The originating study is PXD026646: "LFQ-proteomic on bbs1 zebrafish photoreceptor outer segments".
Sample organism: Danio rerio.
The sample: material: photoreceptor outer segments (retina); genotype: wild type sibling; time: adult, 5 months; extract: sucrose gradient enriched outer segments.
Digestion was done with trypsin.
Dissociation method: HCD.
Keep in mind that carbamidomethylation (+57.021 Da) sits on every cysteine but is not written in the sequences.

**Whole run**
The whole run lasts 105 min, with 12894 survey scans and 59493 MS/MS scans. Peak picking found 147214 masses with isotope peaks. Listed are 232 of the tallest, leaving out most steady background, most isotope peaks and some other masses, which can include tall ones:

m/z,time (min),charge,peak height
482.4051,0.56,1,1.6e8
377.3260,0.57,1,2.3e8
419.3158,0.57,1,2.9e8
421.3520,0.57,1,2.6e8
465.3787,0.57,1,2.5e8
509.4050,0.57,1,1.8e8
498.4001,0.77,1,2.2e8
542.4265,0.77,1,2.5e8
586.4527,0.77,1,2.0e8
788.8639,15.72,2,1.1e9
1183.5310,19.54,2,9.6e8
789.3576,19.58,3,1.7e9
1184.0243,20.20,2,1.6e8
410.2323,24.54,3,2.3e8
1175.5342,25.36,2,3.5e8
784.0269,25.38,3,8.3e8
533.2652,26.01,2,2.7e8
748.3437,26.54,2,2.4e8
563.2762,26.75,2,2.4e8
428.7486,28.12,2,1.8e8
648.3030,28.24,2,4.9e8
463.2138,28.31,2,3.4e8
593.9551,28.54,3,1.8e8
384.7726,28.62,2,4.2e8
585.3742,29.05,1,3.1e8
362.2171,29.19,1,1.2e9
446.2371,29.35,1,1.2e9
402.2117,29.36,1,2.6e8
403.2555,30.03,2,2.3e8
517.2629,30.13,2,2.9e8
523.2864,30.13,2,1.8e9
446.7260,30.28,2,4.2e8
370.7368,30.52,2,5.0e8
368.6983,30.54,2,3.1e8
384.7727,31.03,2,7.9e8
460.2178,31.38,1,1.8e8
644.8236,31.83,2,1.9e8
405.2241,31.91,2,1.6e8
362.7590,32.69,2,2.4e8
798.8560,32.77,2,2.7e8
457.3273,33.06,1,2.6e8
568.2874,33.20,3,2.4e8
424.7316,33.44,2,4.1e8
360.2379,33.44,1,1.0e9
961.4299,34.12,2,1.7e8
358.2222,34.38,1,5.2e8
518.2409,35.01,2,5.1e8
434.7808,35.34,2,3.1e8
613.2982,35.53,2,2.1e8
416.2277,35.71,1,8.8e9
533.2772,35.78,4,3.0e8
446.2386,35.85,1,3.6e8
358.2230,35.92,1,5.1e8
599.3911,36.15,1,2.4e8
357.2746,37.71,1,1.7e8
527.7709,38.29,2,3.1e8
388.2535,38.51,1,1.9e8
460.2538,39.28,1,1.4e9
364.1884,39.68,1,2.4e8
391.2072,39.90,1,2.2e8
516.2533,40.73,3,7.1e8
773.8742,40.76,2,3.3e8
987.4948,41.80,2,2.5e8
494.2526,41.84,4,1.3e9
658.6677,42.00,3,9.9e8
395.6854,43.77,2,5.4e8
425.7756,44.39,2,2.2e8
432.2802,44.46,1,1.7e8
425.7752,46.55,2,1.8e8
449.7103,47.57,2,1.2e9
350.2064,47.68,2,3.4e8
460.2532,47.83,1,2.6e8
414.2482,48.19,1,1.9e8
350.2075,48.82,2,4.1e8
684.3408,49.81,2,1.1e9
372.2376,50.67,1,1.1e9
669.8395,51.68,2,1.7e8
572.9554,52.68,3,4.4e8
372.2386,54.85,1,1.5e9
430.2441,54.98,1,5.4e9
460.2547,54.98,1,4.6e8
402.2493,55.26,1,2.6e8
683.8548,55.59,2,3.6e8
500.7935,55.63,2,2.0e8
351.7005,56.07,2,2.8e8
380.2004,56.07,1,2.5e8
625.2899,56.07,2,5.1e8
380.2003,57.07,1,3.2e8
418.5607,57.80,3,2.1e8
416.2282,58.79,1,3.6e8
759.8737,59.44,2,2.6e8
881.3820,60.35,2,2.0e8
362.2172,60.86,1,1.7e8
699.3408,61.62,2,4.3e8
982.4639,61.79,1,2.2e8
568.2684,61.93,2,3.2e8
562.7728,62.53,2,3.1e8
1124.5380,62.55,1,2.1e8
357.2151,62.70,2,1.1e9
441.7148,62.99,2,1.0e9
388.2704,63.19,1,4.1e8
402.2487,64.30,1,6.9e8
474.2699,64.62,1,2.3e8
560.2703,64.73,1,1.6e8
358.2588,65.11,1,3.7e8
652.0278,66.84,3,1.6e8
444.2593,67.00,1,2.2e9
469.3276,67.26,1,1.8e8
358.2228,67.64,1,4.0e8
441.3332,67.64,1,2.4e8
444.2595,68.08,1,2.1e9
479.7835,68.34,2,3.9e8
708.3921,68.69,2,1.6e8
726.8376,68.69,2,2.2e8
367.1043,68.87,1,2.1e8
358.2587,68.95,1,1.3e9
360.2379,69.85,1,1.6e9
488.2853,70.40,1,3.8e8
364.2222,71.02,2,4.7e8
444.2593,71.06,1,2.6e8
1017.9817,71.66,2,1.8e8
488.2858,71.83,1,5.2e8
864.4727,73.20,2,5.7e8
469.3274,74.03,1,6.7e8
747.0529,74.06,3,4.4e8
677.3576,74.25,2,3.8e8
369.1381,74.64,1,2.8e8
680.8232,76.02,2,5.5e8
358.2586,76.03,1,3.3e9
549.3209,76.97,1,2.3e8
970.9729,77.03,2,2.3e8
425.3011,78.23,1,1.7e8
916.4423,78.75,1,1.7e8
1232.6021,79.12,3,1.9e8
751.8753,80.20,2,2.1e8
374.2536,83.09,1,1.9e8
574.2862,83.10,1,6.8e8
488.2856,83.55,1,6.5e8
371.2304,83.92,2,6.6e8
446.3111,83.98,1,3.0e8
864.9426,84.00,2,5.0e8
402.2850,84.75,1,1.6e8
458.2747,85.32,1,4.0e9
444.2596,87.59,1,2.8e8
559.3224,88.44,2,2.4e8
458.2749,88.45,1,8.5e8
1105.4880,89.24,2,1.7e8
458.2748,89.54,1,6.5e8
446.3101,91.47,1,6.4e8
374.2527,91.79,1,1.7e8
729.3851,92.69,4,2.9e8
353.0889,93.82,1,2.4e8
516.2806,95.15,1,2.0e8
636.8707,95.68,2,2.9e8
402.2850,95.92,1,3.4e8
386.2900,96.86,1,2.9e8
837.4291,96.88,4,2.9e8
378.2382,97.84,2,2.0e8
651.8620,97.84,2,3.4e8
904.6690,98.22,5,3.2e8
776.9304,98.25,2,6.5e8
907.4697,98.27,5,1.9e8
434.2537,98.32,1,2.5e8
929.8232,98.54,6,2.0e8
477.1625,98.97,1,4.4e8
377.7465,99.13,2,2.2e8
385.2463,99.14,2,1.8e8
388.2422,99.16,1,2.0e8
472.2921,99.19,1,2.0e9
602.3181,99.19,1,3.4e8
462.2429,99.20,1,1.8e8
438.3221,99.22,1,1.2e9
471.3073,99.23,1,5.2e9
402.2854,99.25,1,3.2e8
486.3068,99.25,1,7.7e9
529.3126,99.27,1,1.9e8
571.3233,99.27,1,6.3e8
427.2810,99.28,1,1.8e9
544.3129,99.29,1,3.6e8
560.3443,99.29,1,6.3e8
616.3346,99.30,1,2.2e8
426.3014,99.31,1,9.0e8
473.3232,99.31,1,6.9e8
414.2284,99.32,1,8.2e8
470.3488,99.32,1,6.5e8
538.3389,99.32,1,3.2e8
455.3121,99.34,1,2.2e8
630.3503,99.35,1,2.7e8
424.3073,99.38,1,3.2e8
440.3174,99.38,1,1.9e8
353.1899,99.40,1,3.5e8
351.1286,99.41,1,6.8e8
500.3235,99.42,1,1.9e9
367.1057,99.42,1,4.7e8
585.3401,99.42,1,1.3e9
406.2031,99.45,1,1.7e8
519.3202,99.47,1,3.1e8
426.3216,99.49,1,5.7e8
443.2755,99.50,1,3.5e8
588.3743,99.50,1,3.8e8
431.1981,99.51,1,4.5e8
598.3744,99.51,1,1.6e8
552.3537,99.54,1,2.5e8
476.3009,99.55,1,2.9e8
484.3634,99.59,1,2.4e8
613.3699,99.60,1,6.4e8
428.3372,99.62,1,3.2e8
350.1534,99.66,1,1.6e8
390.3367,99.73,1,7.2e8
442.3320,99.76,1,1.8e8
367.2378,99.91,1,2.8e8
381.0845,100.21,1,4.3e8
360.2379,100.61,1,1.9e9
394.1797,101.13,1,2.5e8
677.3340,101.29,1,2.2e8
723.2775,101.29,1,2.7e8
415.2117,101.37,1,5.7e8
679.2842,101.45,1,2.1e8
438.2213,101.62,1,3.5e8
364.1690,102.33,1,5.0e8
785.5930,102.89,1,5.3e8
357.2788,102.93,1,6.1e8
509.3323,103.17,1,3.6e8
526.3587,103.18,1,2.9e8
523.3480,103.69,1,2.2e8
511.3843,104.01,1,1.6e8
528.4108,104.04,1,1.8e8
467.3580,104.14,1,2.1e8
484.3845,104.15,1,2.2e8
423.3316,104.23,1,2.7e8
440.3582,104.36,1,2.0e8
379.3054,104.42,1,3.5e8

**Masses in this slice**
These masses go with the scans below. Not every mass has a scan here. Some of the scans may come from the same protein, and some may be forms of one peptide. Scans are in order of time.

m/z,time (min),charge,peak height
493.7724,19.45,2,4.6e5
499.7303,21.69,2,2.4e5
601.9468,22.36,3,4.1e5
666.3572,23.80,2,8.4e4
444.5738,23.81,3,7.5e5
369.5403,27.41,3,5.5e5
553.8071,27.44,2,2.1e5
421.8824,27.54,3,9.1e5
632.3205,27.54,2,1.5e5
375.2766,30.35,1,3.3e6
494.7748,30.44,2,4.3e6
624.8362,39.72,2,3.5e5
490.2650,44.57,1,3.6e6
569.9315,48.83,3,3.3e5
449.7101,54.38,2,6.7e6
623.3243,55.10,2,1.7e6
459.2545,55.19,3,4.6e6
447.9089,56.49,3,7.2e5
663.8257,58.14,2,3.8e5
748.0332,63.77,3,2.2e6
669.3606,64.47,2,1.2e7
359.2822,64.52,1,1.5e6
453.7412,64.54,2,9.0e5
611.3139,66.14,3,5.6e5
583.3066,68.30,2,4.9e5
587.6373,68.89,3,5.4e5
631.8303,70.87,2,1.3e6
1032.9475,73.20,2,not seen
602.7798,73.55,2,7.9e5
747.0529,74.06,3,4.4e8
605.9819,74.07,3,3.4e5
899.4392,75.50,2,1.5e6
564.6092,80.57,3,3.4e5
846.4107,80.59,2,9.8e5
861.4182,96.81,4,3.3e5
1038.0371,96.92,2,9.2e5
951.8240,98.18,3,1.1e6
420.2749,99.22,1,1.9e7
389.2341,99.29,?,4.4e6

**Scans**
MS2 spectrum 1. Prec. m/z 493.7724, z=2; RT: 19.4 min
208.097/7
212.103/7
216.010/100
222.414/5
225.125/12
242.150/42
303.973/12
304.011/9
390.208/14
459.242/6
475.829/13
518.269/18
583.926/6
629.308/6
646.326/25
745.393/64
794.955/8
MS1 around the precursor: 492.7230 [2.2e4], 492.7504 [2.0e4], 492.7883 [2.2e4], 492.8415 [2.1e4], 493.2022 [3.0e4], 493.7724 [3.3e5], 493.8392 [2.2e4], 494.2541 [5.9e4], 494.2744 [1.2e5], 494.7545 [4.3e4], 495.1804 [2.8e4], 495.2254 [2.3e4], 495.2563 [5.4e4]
Sequence: LQVQQGTGR [99%]
Peak annotations:
ion	m/z
y(7)	745.39
b(2)	242.15
y(6)	646.33
y(5)	518.27
y(4)	390.21
b(2)-NH3	225.13
y(6)-NH3	629.31

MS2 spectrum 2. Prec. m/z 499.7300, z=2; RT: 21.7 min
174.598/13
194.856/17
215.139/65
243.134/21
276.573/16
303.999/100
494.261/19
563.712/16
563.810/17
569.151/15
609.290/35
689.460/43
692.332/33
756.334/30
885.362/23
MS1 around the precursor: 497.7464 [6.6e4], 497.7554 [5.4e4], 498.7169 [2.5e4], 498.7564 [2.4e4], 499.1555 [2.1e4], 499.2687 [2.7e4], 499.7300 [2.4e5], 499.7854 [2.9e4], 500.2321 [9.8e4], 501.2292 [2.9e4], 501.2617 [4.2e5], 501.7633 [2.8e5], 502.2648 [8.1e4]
Sequence: LEM(ox)DSM(ox)LK [99%]
Peak annotations:
ion	m/z
a(2)	215.14
y(5)	609.29
y(6)	756.33
y(7)	885.36
b(2)	243.13
y(4)	494.26

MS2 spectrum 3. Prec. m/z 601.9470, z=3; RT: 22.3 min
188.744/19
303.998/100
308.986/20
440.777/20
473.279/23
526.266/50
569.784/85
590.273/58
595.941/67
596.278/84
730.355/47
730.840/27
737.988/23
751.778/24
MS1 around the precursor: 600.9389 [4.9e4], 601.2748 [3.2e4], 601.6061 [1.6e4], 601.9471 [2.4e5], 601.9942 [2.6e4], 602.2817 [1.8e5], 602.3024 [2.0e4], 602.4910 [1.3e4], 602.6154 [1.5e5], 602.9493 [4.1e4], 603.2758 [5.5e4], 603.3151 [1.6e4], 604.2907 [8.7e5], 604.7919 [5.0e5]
Sequence: QSEGTYSPSHQEVAGAR [90%]
Peak annotations:
ion	m/z
y(11)++	569.78
precursor-NH3+++	596.28
precursor-H2O+++	595.94
y(10)++	526.27
y(14)++	730.36
y(5)	473.28

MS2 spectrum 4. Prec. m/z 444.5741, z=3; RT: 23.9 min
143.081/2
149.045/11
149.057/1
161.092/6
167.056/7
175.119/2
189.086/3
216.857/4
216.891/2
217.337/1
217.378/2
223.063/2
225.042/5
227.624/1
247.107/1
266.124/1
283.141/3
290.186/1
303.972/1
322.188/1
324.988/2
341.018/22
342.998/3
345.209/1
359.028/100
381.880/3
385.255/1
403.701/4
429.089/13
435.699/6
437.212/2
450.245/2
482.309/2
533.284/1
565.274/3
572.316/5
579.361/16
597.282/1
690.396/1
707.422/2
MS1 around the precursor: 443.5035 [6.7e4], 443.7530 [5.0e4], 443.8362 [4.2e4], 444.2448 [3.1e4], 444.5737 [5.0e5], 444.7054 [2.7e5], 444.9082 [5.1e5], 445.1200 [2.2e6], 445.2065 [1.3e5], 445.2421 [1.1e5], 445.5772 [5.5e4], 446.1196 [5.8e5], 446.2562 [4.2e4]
Sequence: TSPTTHQPPPIR [99%]
Peak annotations:
ion	m/z
y(5)	579.36
a(2)	161.09
y(10)++	572.32
b(2)	189.09
y(10)+++	381.88
y(4)	482.31
y(1)	175.12
y(6)	707.42
y(6)-NH3	690.40
y(5)++	290.19
y(3)	385.26

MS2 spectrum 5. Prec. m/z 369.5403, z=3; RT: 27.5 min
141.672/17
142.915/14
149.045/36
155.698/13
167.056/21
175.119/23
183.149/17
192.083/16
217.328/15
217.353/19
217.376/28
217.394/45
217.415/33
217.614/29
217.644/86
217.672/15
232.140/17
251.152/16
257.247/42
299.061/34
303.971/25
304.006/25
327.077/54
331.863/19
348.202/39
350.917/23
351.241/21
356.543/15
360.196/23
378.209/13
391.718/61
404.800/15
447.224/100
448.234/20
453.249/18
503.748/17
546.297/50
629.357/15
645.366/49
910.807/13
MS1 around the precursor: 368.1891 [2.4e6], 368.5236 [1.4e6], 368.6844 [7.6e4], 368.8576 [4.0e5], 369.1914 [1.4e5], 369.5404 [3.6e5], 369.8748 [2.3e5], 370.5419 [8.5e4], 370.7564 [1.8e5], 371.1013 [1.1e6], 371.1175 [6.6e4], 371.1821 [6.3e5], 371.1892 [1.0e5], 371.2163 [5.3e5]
Sequence: GGPLHVVSQGR [99%]
Peak annotations:
ion	m/z
y(4)	447.22
y(7)++	391.72
y(5)	546.30
y(6)	645.37
int PLH	348.20
y(3)	360.20
y(1)	175.12
y(2)	232.14

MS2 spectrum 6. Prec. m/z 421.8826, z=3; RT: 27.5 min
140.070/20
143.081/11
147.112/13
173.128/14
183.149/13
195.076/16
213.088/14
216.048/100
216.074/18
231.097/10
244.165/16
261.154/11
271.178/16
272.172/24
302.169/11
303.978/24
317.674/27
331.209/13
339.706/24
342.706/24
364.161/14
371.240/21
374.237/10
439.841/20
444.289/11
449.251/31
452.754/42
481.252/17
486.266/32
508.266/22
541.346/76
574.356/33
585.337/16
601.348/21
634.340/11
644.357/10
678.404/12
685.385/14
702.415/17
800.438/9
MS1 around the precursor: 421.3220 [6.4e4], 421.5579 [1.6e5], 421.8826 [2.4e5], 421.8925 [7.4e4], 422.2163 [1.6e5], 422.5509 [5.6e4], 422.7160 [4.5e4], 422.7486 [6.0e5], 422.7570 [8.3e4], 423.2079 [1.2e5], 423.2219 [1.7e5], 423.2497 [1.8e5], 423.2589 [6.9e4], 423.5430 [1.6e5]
Sequence: ETEPEHPLGVR [99%]
Peak annotations:
ion	m/z
y(5)	541.35
y(8)++	452.75
y(6)++	339.71
y(9)-H2O++	508.27
y(5)++	271.18
b(2)-H2O	213.09
int PEH	364.16
y(3)	331.21
y(6)	678.40
y(8)+++	302.17
y(4)	444.29
b(2)	231.10

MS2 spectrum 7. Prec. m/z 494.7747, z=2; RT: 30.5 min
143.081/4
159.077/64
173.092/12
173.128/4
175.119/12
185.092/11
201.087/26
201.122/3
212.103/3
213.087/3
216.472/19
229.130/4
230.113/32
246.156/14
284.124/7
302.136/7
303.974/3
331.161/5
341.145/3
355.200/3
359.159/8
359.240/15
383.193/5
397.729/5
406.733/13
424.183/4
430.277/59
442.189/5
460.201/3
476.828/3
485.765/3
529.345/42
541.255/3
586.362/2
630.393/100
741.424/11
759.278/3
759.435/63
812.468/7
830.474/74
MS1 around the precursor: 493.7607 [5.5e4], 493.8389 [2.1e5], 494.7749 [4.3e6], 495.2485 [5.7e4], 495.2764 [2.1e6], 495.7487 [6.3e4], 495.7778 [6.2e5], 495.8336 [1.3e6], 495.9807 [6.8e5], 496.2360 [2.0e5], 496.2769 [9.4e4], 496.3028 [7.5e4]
Sequence: SAAETVAIAR [99%]
Peak annotations:
ion	m/z
y(6)	630.39
y(8)	830.47
b(2)	159.08
y(7)	759.44
y(4)	430.28
y(5)	529.35
b(3)	230.11
int AE	201.09
y(3)	359.24
y(2)	246.16
y(8)-H2O++	406.73
int AE-CO	173.09
y(1)	175.12
y(7)-H2O	741.42
b(4)	359.16
y(8)-H2O	812.47
int AET	302.14
int AET-H2O	284.12
a(4)	331.16
b(5)-H2O	442.19
int AA	143.08
int TV-CO	173.13
y(2)-NH3	229.13
b(3)-H2O	212.10
int TV	201.12
b(4)-H2O	341.15
b(5)	460.20
precursor-H2O++	485.77

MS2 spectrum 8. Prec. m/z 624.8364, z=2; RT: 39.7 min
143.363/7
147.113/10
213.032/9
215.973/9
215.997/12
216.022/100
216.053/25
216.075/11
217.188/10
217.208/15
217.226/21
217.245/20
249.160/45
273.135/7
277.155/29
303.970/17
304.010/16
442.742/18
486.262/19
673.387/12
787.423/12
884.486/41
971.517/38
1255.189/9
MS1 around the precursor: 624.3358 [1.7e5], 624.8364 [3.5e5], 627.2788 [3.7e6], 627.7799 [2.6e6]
Sequence: YLSPNGPTGTLK selected as M+1 [90%]
Peak annotations:
ion	m/z
a(2)	249.16
y(9)	884.49
y(10)	971.52
b(2)	277.16
y(10)++	486.26
y(9)++	442.74
y(8)	787.42
y(7)	673.39
y(1)	147.11

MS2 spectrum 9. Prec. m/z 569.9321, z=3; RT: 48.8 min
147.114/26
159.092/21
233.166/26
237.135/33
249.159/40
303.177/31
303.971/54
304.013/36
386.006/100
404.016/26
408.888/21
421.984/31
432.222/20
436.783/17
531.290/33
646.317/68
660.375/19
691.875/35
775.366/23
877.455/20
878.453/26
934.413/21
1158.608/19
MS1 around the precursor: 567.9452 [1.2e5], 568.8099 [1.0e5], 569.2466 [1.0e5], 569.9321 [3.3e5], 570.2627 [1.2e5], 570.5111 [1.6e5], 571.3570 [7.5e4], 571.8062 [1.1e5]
Sequence: YIVHSM(ox)WEDVEQR [90%]
Peak annotations:
ion	m/z
y(5)	646.32
a(2)	249.16
y(4)	531.29
y(2)	303.18
y(6)	775.37
Imm-W	159.09
y(3)	432.22

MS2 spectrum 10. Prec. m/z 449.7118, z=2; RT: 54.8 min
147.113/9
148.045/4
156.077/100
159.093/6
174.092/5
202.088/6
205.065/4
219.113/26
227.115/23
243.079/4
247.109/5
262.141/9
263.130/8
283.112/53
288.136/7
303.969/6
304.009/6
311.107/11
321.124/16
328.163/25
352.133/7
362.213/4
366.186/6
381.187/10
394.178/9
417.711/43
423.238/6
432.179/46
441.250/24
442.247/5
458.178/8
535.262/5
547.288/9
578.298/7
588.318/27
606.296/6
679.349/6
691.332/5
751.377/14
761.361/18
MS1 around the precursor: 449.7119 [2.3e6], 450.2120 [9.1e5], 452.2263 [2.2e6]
Sequence: M(ox)GFVWDK [90%]
Peak annotations:
ion	m/z
precursor-CH4SO++	417.71
y(6)	751.38
y(2)	262.14
y(4)	547.29
y(1)	147.11
b(3)-CH4SO	288.14
b(3)	352.13
Imm-W	159.09
b(2)	205.07

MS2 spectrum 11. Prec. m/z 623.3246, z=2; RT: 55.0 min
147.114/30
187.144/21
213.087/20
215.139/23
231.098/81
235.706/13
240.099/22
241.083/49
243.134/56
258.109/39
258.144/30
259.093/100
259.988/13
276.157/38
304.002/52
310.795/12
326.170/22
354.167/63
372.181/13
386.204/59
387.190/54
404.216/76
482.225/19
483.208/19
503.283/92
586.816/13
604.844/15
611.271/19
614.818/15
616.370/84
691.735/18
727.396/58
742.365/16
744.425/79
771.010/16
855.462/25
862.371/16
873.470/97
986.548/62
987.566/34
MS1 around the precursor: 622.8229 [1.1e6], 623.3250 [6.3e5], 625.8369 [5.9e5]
Sequence: EELEQLVQEK selected as M+1 [99%]
Peak annotations:
ion	m/z
b(2)	259.09
y(7)	873.47
y(4)	503.28
y(5)	616.37
a(2)	231.10
y(6)	744.43
y(3)	404.22
b(3)-H2O	354.17
y(8)	986.55
y(3)-H2O	386.20
y(6)-NH3	727.40
int EL	243.13
y(3)-NH3	387.19
b(2)-H2O	241.08
int EQ	258.11
y(2)	276.16
y(2)-H2O	258.14
y(1)	147.11
y(7)-H2O	855.46
int EL-CO	215.14
int EQ-H2O	240.10
b(5)-H2O	611.27
b(4)-H2O	483.21
b(6)	742.37
b(3)	372.18

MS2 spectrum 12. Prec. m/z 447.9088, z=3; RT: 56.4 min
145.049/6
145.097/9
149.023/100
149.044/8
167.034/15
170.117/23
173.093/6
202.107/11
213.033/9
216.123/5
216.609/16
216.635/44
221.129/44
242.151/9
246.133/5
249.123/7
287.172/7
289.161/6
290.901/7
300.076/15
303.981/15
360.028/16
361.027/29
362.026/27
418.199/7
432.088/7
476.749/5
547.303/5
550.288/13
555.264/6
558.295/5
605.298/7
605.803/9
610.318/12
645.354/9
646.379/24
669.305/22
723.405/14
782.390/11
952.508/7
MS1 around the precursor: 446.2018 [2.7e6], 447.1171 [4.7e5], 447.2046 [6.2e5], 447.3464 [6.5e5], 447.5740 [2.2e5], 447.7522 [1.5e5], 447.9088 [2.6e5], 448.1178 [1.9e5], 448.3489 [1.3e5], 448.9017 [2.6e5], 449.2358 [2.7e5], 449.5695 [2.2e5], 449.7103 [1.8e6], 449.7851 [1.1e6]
Sequence: LQFGLINHENR selected as M+1 [99%]
Peak annotations:
ion	m/z
y(5)	669.31
y(9)++	550.29
y(6)	782.39
y(10)-NH3++	605.80
b(2)	242.15
y(10)-H2O++	605.30
y(8)	952.51
y(3)	418.20
y(2)	289.16
y(4)	555.26
y(8)++	476.75

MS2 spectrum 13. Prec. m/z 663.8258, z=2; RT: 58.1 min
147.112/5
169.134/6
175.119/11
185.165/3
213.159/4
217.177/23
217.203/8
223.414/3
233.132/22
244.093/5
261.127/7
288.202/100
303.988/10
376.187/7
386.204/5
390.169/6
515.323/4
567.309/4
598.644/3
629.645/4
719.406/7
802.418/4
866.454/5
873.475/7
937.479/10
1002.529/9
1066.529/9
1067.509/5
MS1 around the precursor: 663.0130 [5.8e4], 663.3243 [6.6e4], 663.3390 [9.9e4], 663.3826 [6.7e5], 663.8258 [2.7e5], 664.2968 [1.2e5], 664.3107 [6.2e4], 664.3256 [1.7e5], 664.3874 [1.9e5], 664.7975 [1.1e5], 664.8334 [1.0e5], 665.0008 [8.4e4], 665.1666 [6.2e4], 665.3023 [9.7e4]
Sequence: M(ox)IEAM(ox)GFTGPLK [99%]
Peak annotations:
ion	m/z
a(2)	233.13
y(9)	937.48
y(10)-CH4SO	1002.53
y(10)	1066.53
b(2)	261.13
y(7)	719.41
b(3)	390.17
y(8)	866.45
y(1)	147.11
y(5)	515.32

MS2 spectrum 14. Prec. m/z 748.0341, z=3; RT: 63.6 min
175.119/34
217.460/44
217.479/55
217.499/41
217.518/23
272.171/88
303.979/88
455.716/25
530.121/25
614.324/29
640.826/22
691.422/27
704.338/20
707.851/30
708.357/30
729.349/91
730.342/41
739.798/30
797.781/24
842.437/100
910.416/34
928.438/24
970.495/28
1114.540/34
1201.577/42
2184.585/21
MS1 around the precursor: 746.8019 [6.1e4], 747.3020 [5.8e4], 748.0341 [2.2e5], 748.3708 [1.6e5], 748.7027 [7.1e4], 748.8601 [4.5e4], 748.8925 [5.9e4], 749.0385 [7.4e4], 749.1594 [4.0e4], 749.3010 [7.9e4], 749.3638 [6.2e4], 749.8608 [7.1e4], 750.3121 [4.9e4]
Sequence: NLHQSNFSLSGSQIDDNIPR [90%]
Peak annotations:
ion	m/z
y(7)	842.44
y(6)	729.35
y(2)	272.17
y(11)	1201.58
y(1)	175.12
y(10)	1114.54
b(8)-H2O	910.42
y(5)	614.32
y(8)	970.50
b(8)-H2O++	455.72
b(8)	928.44

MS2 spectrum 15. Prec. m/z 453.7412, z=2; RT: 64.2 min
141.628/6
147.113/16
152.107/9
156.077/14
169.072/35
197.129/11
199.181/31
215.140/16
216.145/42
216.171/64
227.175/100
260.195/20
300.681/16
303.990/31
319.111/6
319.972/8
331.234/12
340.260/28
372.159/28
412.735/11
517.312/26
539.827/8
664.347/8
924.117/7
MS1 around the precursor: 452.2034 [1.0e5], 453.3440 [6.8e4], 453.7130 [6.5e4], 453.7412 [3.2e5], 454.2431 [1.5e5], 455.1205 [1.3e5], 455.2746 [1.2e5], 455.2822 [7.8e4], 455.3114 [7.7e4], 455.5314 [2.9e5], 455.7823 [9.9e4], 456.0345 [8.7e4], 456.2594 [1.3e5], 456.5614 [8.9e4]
Sequence: ELM(ox)WALK [99%]
Peak annotations:
ion	m/z
b(3)-H2O	372.16
y(4)	517.31
y(2)	260.20
y(1)	147.11
a(2)	215.14
y(3)	331.23
y(5)	664.35

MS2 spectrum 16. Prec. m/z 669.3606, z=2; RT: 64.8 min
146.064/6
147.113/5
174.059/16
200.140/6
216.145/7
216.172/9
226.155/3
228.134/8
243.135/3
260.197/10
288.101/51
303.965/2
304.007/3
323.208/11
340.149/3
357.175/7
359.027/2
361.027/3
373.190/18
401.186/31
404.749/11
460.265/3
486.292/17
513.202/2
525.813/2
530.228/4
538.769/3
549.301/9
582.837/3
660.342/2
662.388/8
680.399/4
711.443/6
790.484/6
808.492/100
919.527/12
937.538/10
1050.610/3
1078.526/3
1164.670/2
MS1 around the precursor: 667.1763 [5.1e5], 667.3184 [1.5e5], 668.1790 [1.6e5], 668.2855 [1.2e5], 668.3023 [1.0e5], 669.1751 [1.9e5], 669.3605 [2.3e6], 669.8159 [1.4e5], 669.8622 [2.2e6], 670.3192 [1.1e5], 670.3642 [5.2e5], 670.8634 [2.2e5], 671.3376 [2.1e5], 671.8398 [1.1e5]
Sequence: (ac)-MNLEPPKPEIK [99%]
Peak annotations:
ion	m/z
y(7)	808.49
b(2)	288.10
b(3)	401.19
a(3)	373.19
y(4)	486.29
b(1)	174.06
y(8)-H2O	919.53
y(7)++	404.75
int PPK	323.21
y(8)	937.54
y(2)	260.20
int PPKPE	549.30
int NL	228.13
int PPKPEI	662.39
int NLE	357.18
int NL-CO	200.14
a(1)	146.06
y(7)-H2O	790.48
y(6)	711.44
y(1)	147.11
b(4)	530.23
int LE	243.14
y(10)++	582.84
int PK	226.16
y(9)	1050.61
b(9)	1078.53
y(8)-H2O++	460.27
y(10)	1164.67
b(4)-NH3	513.20
y(9)++	525.81

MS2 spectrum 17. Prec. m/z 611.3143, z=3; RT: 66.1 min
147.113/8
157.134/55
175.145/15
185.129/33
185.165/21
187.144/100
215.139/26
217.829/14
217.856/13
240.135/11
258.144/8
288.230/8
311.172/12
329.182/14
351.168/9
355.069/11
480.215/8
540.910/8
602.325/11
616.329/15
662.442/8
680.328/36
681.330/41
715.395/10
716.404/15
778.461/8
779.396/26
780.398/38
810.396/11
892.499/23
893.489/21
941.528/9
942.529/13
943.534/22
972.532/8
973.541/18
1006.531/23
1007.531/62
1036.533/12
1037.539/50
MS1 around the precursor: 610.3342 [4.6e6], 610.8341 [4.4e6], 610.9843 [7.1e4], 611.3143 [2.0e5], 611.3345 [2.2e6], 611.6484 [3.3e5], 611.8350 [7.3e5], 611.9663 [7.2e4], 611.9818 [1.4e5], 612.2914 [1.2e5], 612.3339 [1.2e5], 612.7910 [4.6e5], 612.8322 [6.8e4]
Sequence: LVM(ox)EHGPNTSFTLELK [60%]
Peak annotations:
ion	m/z
a(2)	185.17
y(14)++	810.40
y(1)	147.11

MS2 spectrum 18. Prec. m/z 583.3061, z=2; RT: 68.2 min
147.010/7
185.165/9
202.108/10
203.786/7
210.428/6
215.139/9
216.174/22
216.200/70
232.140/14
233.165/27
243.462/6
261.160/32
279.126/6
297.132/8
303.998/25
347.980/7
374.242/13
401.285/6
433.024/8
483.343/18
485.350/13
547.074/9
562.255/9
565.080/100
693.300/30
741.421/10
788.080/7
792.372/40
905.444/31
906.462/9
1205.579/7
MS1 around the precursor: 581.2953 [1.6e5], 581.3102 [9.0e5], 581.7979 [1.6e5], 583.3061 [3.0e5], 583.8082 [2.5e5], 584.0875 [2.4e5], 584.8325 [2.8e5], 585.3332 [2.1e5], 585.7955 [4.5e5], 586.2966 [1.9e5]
Sequence: FLIVMQSDGR [99%]
Peak annotations:
ion	m/z
y(7)	792.37
b(2)	261.16
y(8)	905.44
y(6)	693.30
a(2)	233.17
y(2)	232.14
b(3)	374.24
y(5)	562.26

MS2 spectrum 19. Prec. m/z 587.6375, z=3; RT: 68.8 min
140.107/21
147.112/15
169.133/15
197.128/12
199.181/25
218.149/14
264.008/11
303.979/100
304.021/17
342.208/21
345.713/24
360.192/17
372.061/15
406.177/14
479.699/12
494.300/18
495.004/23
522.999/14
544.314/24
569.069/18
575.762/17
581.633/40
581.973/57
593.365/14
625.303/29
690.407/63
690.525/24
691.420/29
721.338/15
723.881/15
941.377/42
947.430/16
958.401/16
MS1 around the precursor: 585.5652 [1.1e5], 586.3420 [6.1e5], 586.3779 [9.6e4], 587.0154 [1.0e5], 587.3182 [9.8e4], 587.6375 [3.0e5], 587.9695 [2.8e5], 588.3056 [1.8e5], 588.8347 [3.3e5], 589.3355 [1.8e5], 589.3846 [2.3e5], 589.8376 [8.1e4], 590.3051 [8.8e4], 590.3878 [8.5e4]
Sequence: QWNREDELPVYLAK [99%]
Peak annotations:
ion	m/z
y(6)	690.41
b(7)-NH3	941.38
precursor-H2O+++	581.63
b(10)-H2O++	625.30
y(6)++	345.71
int PVYLA	544.31
y(4)	494.30
b(9)-H2O++	575.76
int PVY	360.19
b(7)	958.40
int PV-CO	169.13
y(12)++	723.88
y(1)	147.11
b(6)-H2O++	406.18
y(5)	593.37
y(2)	218.15
int PV	197.13
b(7)++	479.70

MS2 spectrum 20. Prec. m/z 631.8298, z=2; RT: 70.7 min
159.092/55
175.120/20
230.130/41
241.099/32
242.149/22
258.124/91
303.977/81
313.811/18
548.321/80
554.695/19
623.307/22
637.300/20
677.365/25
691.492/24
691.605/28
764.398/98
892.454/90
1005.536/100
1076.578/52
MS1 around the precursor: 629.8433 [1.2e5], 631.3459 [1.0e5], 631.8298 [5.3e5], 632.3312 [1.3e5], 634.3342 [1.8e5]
Sequence: WALQSEPYLR [99%]
Peak annotations:
ion	m/z
y(8)	1005.54
y(6)	764.40
b(2)	258.12
y(7)	892.45
y(4)	548.32
Imm-W	159.09
y(9)	1076.58
a(2)	230.13
y(5)	677.37
int LQ	242.15
y(1)	175.12

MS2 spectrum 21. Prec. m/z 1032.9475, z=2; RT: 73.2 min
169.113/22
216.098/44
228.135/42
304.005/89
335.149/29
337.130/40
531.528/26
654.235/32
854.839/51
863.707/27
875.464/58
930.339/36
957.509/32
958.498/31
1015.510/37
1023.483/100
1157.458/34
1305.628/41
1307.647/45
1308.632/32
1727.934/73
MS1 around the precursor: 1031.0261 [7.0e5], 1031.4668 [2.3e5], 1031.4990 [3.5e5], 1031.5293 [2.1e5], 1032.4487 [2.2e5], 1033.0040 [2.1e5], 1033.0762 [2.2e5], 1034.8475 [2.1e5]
Sequence: SQQSALEYNIFEGM(ox)DCR selected as M+1 [80%]
Peak annotations:
ion	m/z
b(2)	216.10
y(7)	930.34
y(9)	1157.46
y(5)	654.24
y(2)	335.15

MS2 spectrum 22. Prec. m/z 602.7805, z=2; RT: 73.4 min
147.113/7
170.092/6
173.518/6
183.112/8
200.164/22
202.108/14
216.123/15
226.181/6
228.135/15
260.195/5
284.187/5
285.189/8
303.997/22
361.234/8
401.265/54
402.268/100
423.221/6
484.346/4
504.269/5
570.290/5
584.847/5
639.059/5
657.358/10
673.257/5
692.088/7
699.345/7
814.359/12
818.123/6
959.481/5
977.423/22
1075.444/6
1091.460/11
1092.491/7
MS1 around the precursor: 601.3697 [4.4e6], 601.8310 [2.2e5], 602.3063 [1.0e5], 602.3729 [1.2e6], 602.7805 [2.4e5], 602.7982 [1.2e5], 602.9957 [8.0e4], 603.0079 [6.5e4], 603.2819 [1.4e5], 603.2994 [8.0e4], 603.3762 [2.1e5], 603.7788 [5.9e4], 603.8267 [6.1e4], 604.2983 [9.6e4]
Sequence: INYDEFFEK [99%]
Peak annotations:
ion	m/z
y(7)	977.42
b(2)	228.14
y(6)	814.36
y(8)	1091.46
y(1)	147.11
y(5)	699.35
y(3)	423.22
y(4)	570.29

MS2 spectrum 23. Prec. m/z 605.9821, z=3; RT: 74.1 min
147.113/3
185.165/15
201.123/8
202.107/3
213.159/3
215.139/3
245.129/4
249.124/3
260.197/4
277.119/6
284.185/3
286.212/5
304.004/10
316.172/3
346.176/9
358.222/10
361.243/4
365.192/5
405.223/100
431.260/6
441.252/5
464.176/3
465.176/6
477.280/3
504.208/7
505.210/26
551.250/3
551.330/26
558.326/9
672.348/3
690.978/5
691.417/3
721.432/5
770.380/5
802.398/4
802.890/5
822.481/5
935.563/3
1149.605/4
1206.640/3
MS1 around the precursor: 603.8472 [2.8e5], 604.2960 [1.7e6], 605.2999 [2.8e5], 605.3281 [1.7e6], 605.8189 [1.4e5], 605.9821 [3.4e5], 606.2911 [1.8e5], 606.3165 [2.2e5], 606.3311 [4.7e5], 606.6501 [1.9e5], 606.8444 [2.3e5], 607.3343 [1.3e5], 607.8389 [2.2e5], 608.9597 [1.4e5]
Sequence: LVMEHGPNTSFTLELK [90%]
Peak annotations:
ion	m/z
a(2)	185.17
y(2)	260.20
y(14)++	802.40
y(10)	1149.61
b(2)	213.16
y(1)	147.11
y(11)	1206.64
y(12)++	672.35

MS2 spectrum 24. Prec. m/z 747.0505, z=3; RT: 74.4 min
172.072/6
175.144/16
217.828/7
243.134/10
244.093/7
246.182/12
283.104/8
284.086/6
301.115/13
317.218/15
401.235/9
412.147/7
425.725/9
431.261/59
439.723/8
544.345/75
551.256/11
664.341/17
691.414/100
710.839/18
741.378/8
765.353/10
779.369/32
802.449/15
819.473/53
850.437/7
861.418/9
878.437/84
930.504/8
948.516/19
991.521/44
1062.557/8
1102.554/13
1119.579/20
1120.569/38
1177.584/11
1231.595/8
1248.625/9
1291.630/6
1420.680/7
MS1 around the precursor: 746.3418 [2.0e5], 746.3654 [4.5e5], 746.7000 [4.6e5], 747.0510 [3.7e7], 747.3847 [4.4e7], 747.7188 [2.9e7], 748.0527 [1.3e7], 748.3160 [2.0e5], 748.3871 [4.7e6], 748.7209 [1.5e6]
Sequence: VAEQISSYLTSEQQDWILK selected as M+1 [40%]; or LKDEDTNLASTTIIRTGM(ox)DK selected as M+1 [5%]
Peak annotations, assuming the first:
ion	m/z
b(8)	878.44
b(9)	991.52
y(6)	802.45
y(7)	930.50
b(12)-NH3	1291.63

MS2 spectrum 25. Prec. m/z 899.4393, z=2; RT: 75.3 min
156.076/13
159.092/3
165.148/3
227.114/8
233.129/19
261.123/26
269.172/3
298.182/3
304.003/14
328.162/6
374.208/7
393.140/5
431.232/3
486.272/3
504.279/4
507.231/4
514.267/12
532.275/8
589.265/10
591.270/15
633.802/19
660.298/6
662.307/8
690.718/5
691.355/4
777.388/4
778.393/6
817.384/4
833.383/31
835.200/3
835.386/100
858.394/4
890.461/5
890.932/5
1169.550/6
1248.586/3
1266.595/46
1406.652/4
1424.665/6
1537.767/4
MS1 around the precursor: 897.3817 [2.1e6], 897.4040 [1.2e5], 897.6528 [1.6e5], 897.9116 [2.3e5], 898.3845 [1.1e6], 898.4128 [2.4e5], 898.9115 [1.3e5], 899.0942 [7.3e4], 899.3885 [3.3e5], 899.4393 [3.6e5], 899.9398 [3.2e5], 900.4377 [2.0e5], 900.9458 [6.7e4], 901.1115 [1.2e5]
Sequence: PYLGTPPVDDFYQGTK [90%]
Peak annotations:
ion	m/z
y(11)	1266.60
b(2)	261.12
a(2)	233.13
y(11)++	633.80
b(5)-H2O	514.27
b(5)	532.28
b(3)	374.21
y(10)	1169.55
y(13)	1424.67
precursor-NH3++	890.93
y(14)	1537.77
a(5)	504.28
y(7)	858.39
y(13)-H2O	1406.65
b(4)	431.23
y(11)-H2O	1248.59

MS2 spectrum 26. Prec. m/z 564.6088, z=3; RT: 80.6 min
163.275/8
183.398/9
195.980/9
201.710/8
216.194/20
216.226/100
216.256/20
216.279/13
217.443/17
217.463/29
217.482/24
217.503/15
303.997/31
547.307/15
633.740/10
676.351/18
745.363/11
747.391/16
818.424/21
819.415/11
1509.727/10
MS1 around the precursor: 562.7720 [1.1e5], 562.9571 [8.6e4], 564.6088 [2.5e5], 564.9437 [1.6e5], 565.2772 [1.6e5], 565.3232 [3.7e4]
Sequence: GPDGLSAFEAAESEAIK [90%]
Peak annotations:
ion	m/z
y(8)	818.42
y(6)	676.35
y(7)	747.39
y(5)	547.31
b(8)	745.36

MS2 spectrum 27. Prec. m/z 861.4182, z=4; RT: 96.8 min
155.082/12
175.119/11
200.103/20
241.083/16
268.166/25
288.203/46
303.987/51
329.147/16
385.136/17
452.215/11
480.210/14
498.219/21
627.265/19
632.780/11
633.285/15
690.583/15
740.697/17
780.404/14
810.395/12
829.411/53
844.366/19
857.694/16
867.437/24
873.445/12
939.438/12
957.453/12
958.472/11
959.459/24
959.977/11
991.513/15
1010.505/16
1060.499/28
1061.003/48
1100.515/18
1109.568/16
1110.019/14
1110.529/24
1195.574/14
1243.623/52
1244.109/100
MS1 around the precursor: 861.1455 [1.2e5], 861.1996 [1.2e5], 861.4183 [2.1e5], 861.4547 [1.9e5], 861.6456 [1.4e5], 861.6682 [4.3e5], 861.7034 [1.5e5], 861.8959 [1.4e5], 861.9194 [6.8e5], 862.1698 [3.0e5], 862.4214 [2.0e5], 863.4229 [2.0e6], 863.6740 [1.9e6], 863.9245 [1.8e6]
Sequence: EEGSLEAQLPGLVSDGDWHEAIVNINEHDIR [90%]
Peak annotations:
ion	m/z
y(22)+++	829.41
y(22)++	1243.62
y(18)++ 13C	1061.00
y(2)	288.20
y(18)++	1060.50
int LPG	268.17
y(16)++	959.46
y(19)++ 13C	1110.53
b(5)-H2O	498.22
int AQ	200.10
b(6)-H2O	627.27
b(8)	844.37
b(4)-H2O	385.14
y(8)	1010.51
b(2)-H2O	241.08
int EAQ	329.15
y(9)	1109.57
y(19)++	1110.02
y(13)++	780.40
b(9)-H2O	939.44
y(14)++	873.45
b(9)	957.45
int PG	155.08
y(1)	175.12

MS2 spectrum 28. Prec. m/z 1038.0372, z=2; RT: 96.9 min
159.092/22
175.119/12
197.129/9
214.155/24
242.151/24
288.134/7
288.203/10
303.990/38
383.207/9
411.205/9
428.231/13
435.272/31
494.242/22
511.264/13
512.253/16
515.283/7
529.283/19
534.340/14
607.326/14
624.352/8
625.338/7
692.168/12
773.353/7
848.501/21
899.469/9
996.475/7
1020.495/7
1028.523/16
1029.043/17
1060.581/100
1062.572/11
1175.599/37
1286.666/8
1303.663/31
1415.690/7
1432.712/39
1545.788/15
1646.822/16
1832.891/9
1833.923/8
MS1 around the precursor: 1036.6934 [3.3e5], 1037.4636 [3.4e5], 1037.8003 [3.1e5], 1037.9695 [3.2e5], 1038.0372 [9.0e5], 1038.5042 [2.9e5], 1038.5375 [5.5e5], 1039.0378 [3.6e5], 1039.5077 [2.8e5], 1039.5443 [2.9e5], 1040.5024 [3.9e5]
Sequence: QIWTLEQDPDSQVVFLR selected as M+1 [99%]
Peak annotations:
ion	m/z
y(9)	1060.58
y(12)	1432.71
y(10)	1175.60
y(11)	1303.66
y(3)	435.27
a(2)	214.16
b(2)	242.15
Imm-W	159.09
y(7)	848.50
b(4)	529.28
b(4)-NH3	512.25
precursor-H2O++	1028.52
y(14)	1646.82
y(13)	1545.79
y(4)	534.34
b(4)-H2O	511.26
b(3)	428.23
y(1)	175.12
y(2)	288.20
b(7)	899.47
b(3)-NH3	411.21
b(5)-H2O	624.35
b(8)-H2O	996.48
y(12)-NH3	1415.69
b(5)-NH3	625.34
int WT	288.13

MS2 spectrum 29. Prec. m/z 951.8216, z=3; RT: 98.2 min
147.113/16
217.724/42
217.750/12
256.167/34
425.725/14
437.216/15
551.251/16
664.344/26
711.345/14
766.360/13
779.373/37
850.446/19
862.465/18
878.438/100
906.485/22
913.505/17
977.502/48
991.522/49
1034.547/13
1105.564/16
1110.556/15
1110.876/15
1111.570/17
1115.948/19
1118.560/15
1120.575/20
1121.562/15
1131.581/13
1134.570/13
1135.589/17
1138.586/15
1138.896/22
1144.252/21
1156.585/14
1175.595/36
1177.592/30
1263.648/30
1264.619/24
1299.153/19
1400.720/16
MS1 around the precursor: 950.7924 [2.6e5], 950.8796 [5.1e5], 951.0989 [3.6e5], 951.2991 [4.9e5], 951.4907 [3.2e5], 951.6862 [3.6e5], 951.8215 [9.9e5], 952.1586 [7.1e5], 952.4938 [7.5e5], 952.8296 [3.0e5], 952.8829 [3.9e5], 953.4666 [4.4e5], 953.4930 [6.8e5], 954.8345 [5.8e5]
Sequence: AALAGGTTMIIDHVTPQPGDGLLEAFEK selected as M+1 [90%]
Peak annotations:
ion	m/z
y(11)	1175.60
b(3)	256.17
y(24)++	1263.65
y(8)	906.49
y(25)++	1299.15
y(20)++	1105.56
y(13)	1400.72
y(1)	147.11

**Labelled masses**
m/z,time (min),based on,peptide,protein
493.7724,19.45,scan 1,LQVQQGTGR,crmp1
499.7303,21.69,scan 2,LEM(ox)DSM(ox)LK,crb2a
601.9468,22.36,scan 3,QSEGTYSPSHQEVAGAR,crb2a
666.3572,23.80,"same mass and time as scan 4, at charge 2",TSPTTHQPPPIR,crmp1
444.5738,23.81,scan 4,TSPTTHQPPPIR,crmp1
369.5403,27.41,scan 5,GGPLHVVSQGR,crmp1
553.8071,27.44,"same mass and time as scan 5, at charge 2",GGPLHVVSQGR,crmp1
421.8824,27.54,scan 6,ETEPEHPLGVR,crb2a
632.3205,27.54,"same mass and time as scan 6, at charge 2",ETEPEHPLGVR,crb2a
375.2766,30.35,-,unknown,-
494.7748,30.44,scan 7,SAAETVAIAR,crmp1
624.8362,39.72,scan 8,YLSPNGPTGTLK selected as M+1,fscn2a
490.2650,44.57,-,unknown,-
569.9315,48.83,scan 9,YIVHSM(ox)WEDVEQR,uqcc1
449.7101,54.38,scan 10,M(ox)GFVWDK,crmp1
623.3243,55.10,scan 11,EELEQLVQEK selected as M+1,crmp1
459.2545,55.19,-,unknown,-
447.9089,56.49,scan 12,LQFGLINHENR selected as M+1,fscn2a
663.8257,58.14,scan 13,M(ox)IEAM(ox)GFTGPLK,uqcc1
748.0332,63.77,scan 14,NLHQSNFSLSGSQIDDNIPR,crmp1
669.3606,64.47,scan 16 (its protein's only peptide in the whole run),(ac)-MNLEPPKPEIK,pde6gb (rests on one peptide)
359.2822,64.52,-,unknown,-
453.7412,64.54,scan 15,ELM(ox)WALK,mtpn
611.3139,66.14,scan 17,LVM(ox)EHGPNTSFTLELK (uncertain),"fscn2a, if the peptide is right"
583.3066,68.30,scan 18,FLIVMQSDGR,fscn2a
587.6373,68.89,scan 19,QWNREDELPVYLAK,crmp1
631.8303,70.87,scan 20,WALQSEPYLR,fscn2a
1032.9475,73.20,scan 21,SQQSALEYNIFEGM(ox)DCR selected as M+1 (uncertain),"crmp1, if the peptide is right"
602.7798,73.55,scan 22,INYDEFFEK,uqcc1
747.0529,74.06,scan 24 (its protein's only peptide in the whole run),VAEQISSYLTSEQQDWILK selected as M+1 (only a guess),"mcl1a, if the peptide is right (rests on one peptide)"
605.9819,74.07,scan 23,LVMEHGPNTSFTLELK,fscn2a
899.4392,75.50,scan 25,PYLGTPPVDDFYQGTK,crmp1
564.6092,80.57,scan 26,GPDGLSAFEAAESEAIK,mtpn
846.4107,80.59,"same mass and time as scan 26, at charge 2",GPDGLSAFEAAESEAIK,mtpn
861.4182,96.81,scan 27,EEGSLEAQLPGLVSDGDWHEAIVNINEHDIR,crb2a
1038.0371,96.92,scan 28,QIWTLEQDPDSQVVFLR selected as M+1,fscn2a
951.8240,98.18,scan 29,AALAGGTTMIIDHVTPQPGDGLLEAFEK selected as M+1,crmp1
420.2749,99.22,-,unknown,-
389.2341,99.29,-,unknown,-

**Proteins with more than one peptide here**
- Scans 1, 4, 5, 7, 10, 11, 14, 19, 25 and 29: 10 peptides of Dihydropyrimidinase-related protein 1 (crmp1, A0A8M2B701). These scans cover residues 7-20, 181-224, 252-261, 361-370, 464-470, 543-553, 561-569 and 623-654 of its 674 residues. Scan 21 may belong here too.
- Scans 2, 3, 6 and 27: 4 peptides of Crb2 (crb2a, Q1A5L2). These scans cover residues 567-577, 616-646 and 1434-1458 of its 1466 residues.
- Scans 8, 12, 18, 20, 23 and 28: 6 peptides of Fascin (fscn2a, A0A8M6YWM1). These scans cover residues 12-22, 44-60, 88-107, 198-213 and 226-237 of its 490 residues. Scan 17 may belong here too.
- Scans 9, 13 and 22: 3 peptides of Ubiquinol-cytochrome-c reductase complex assembly factor 1 (uqcc1, Q08CE4). These scans cover residues 83-94, 115-123 and 161-173 of its 286 residues.
- Scans 15 and 26: 2 peptides of Myotrophin (mtpn, Q7T2B9). These scans cover residues 5-11 and 98-114 of its 118 residues.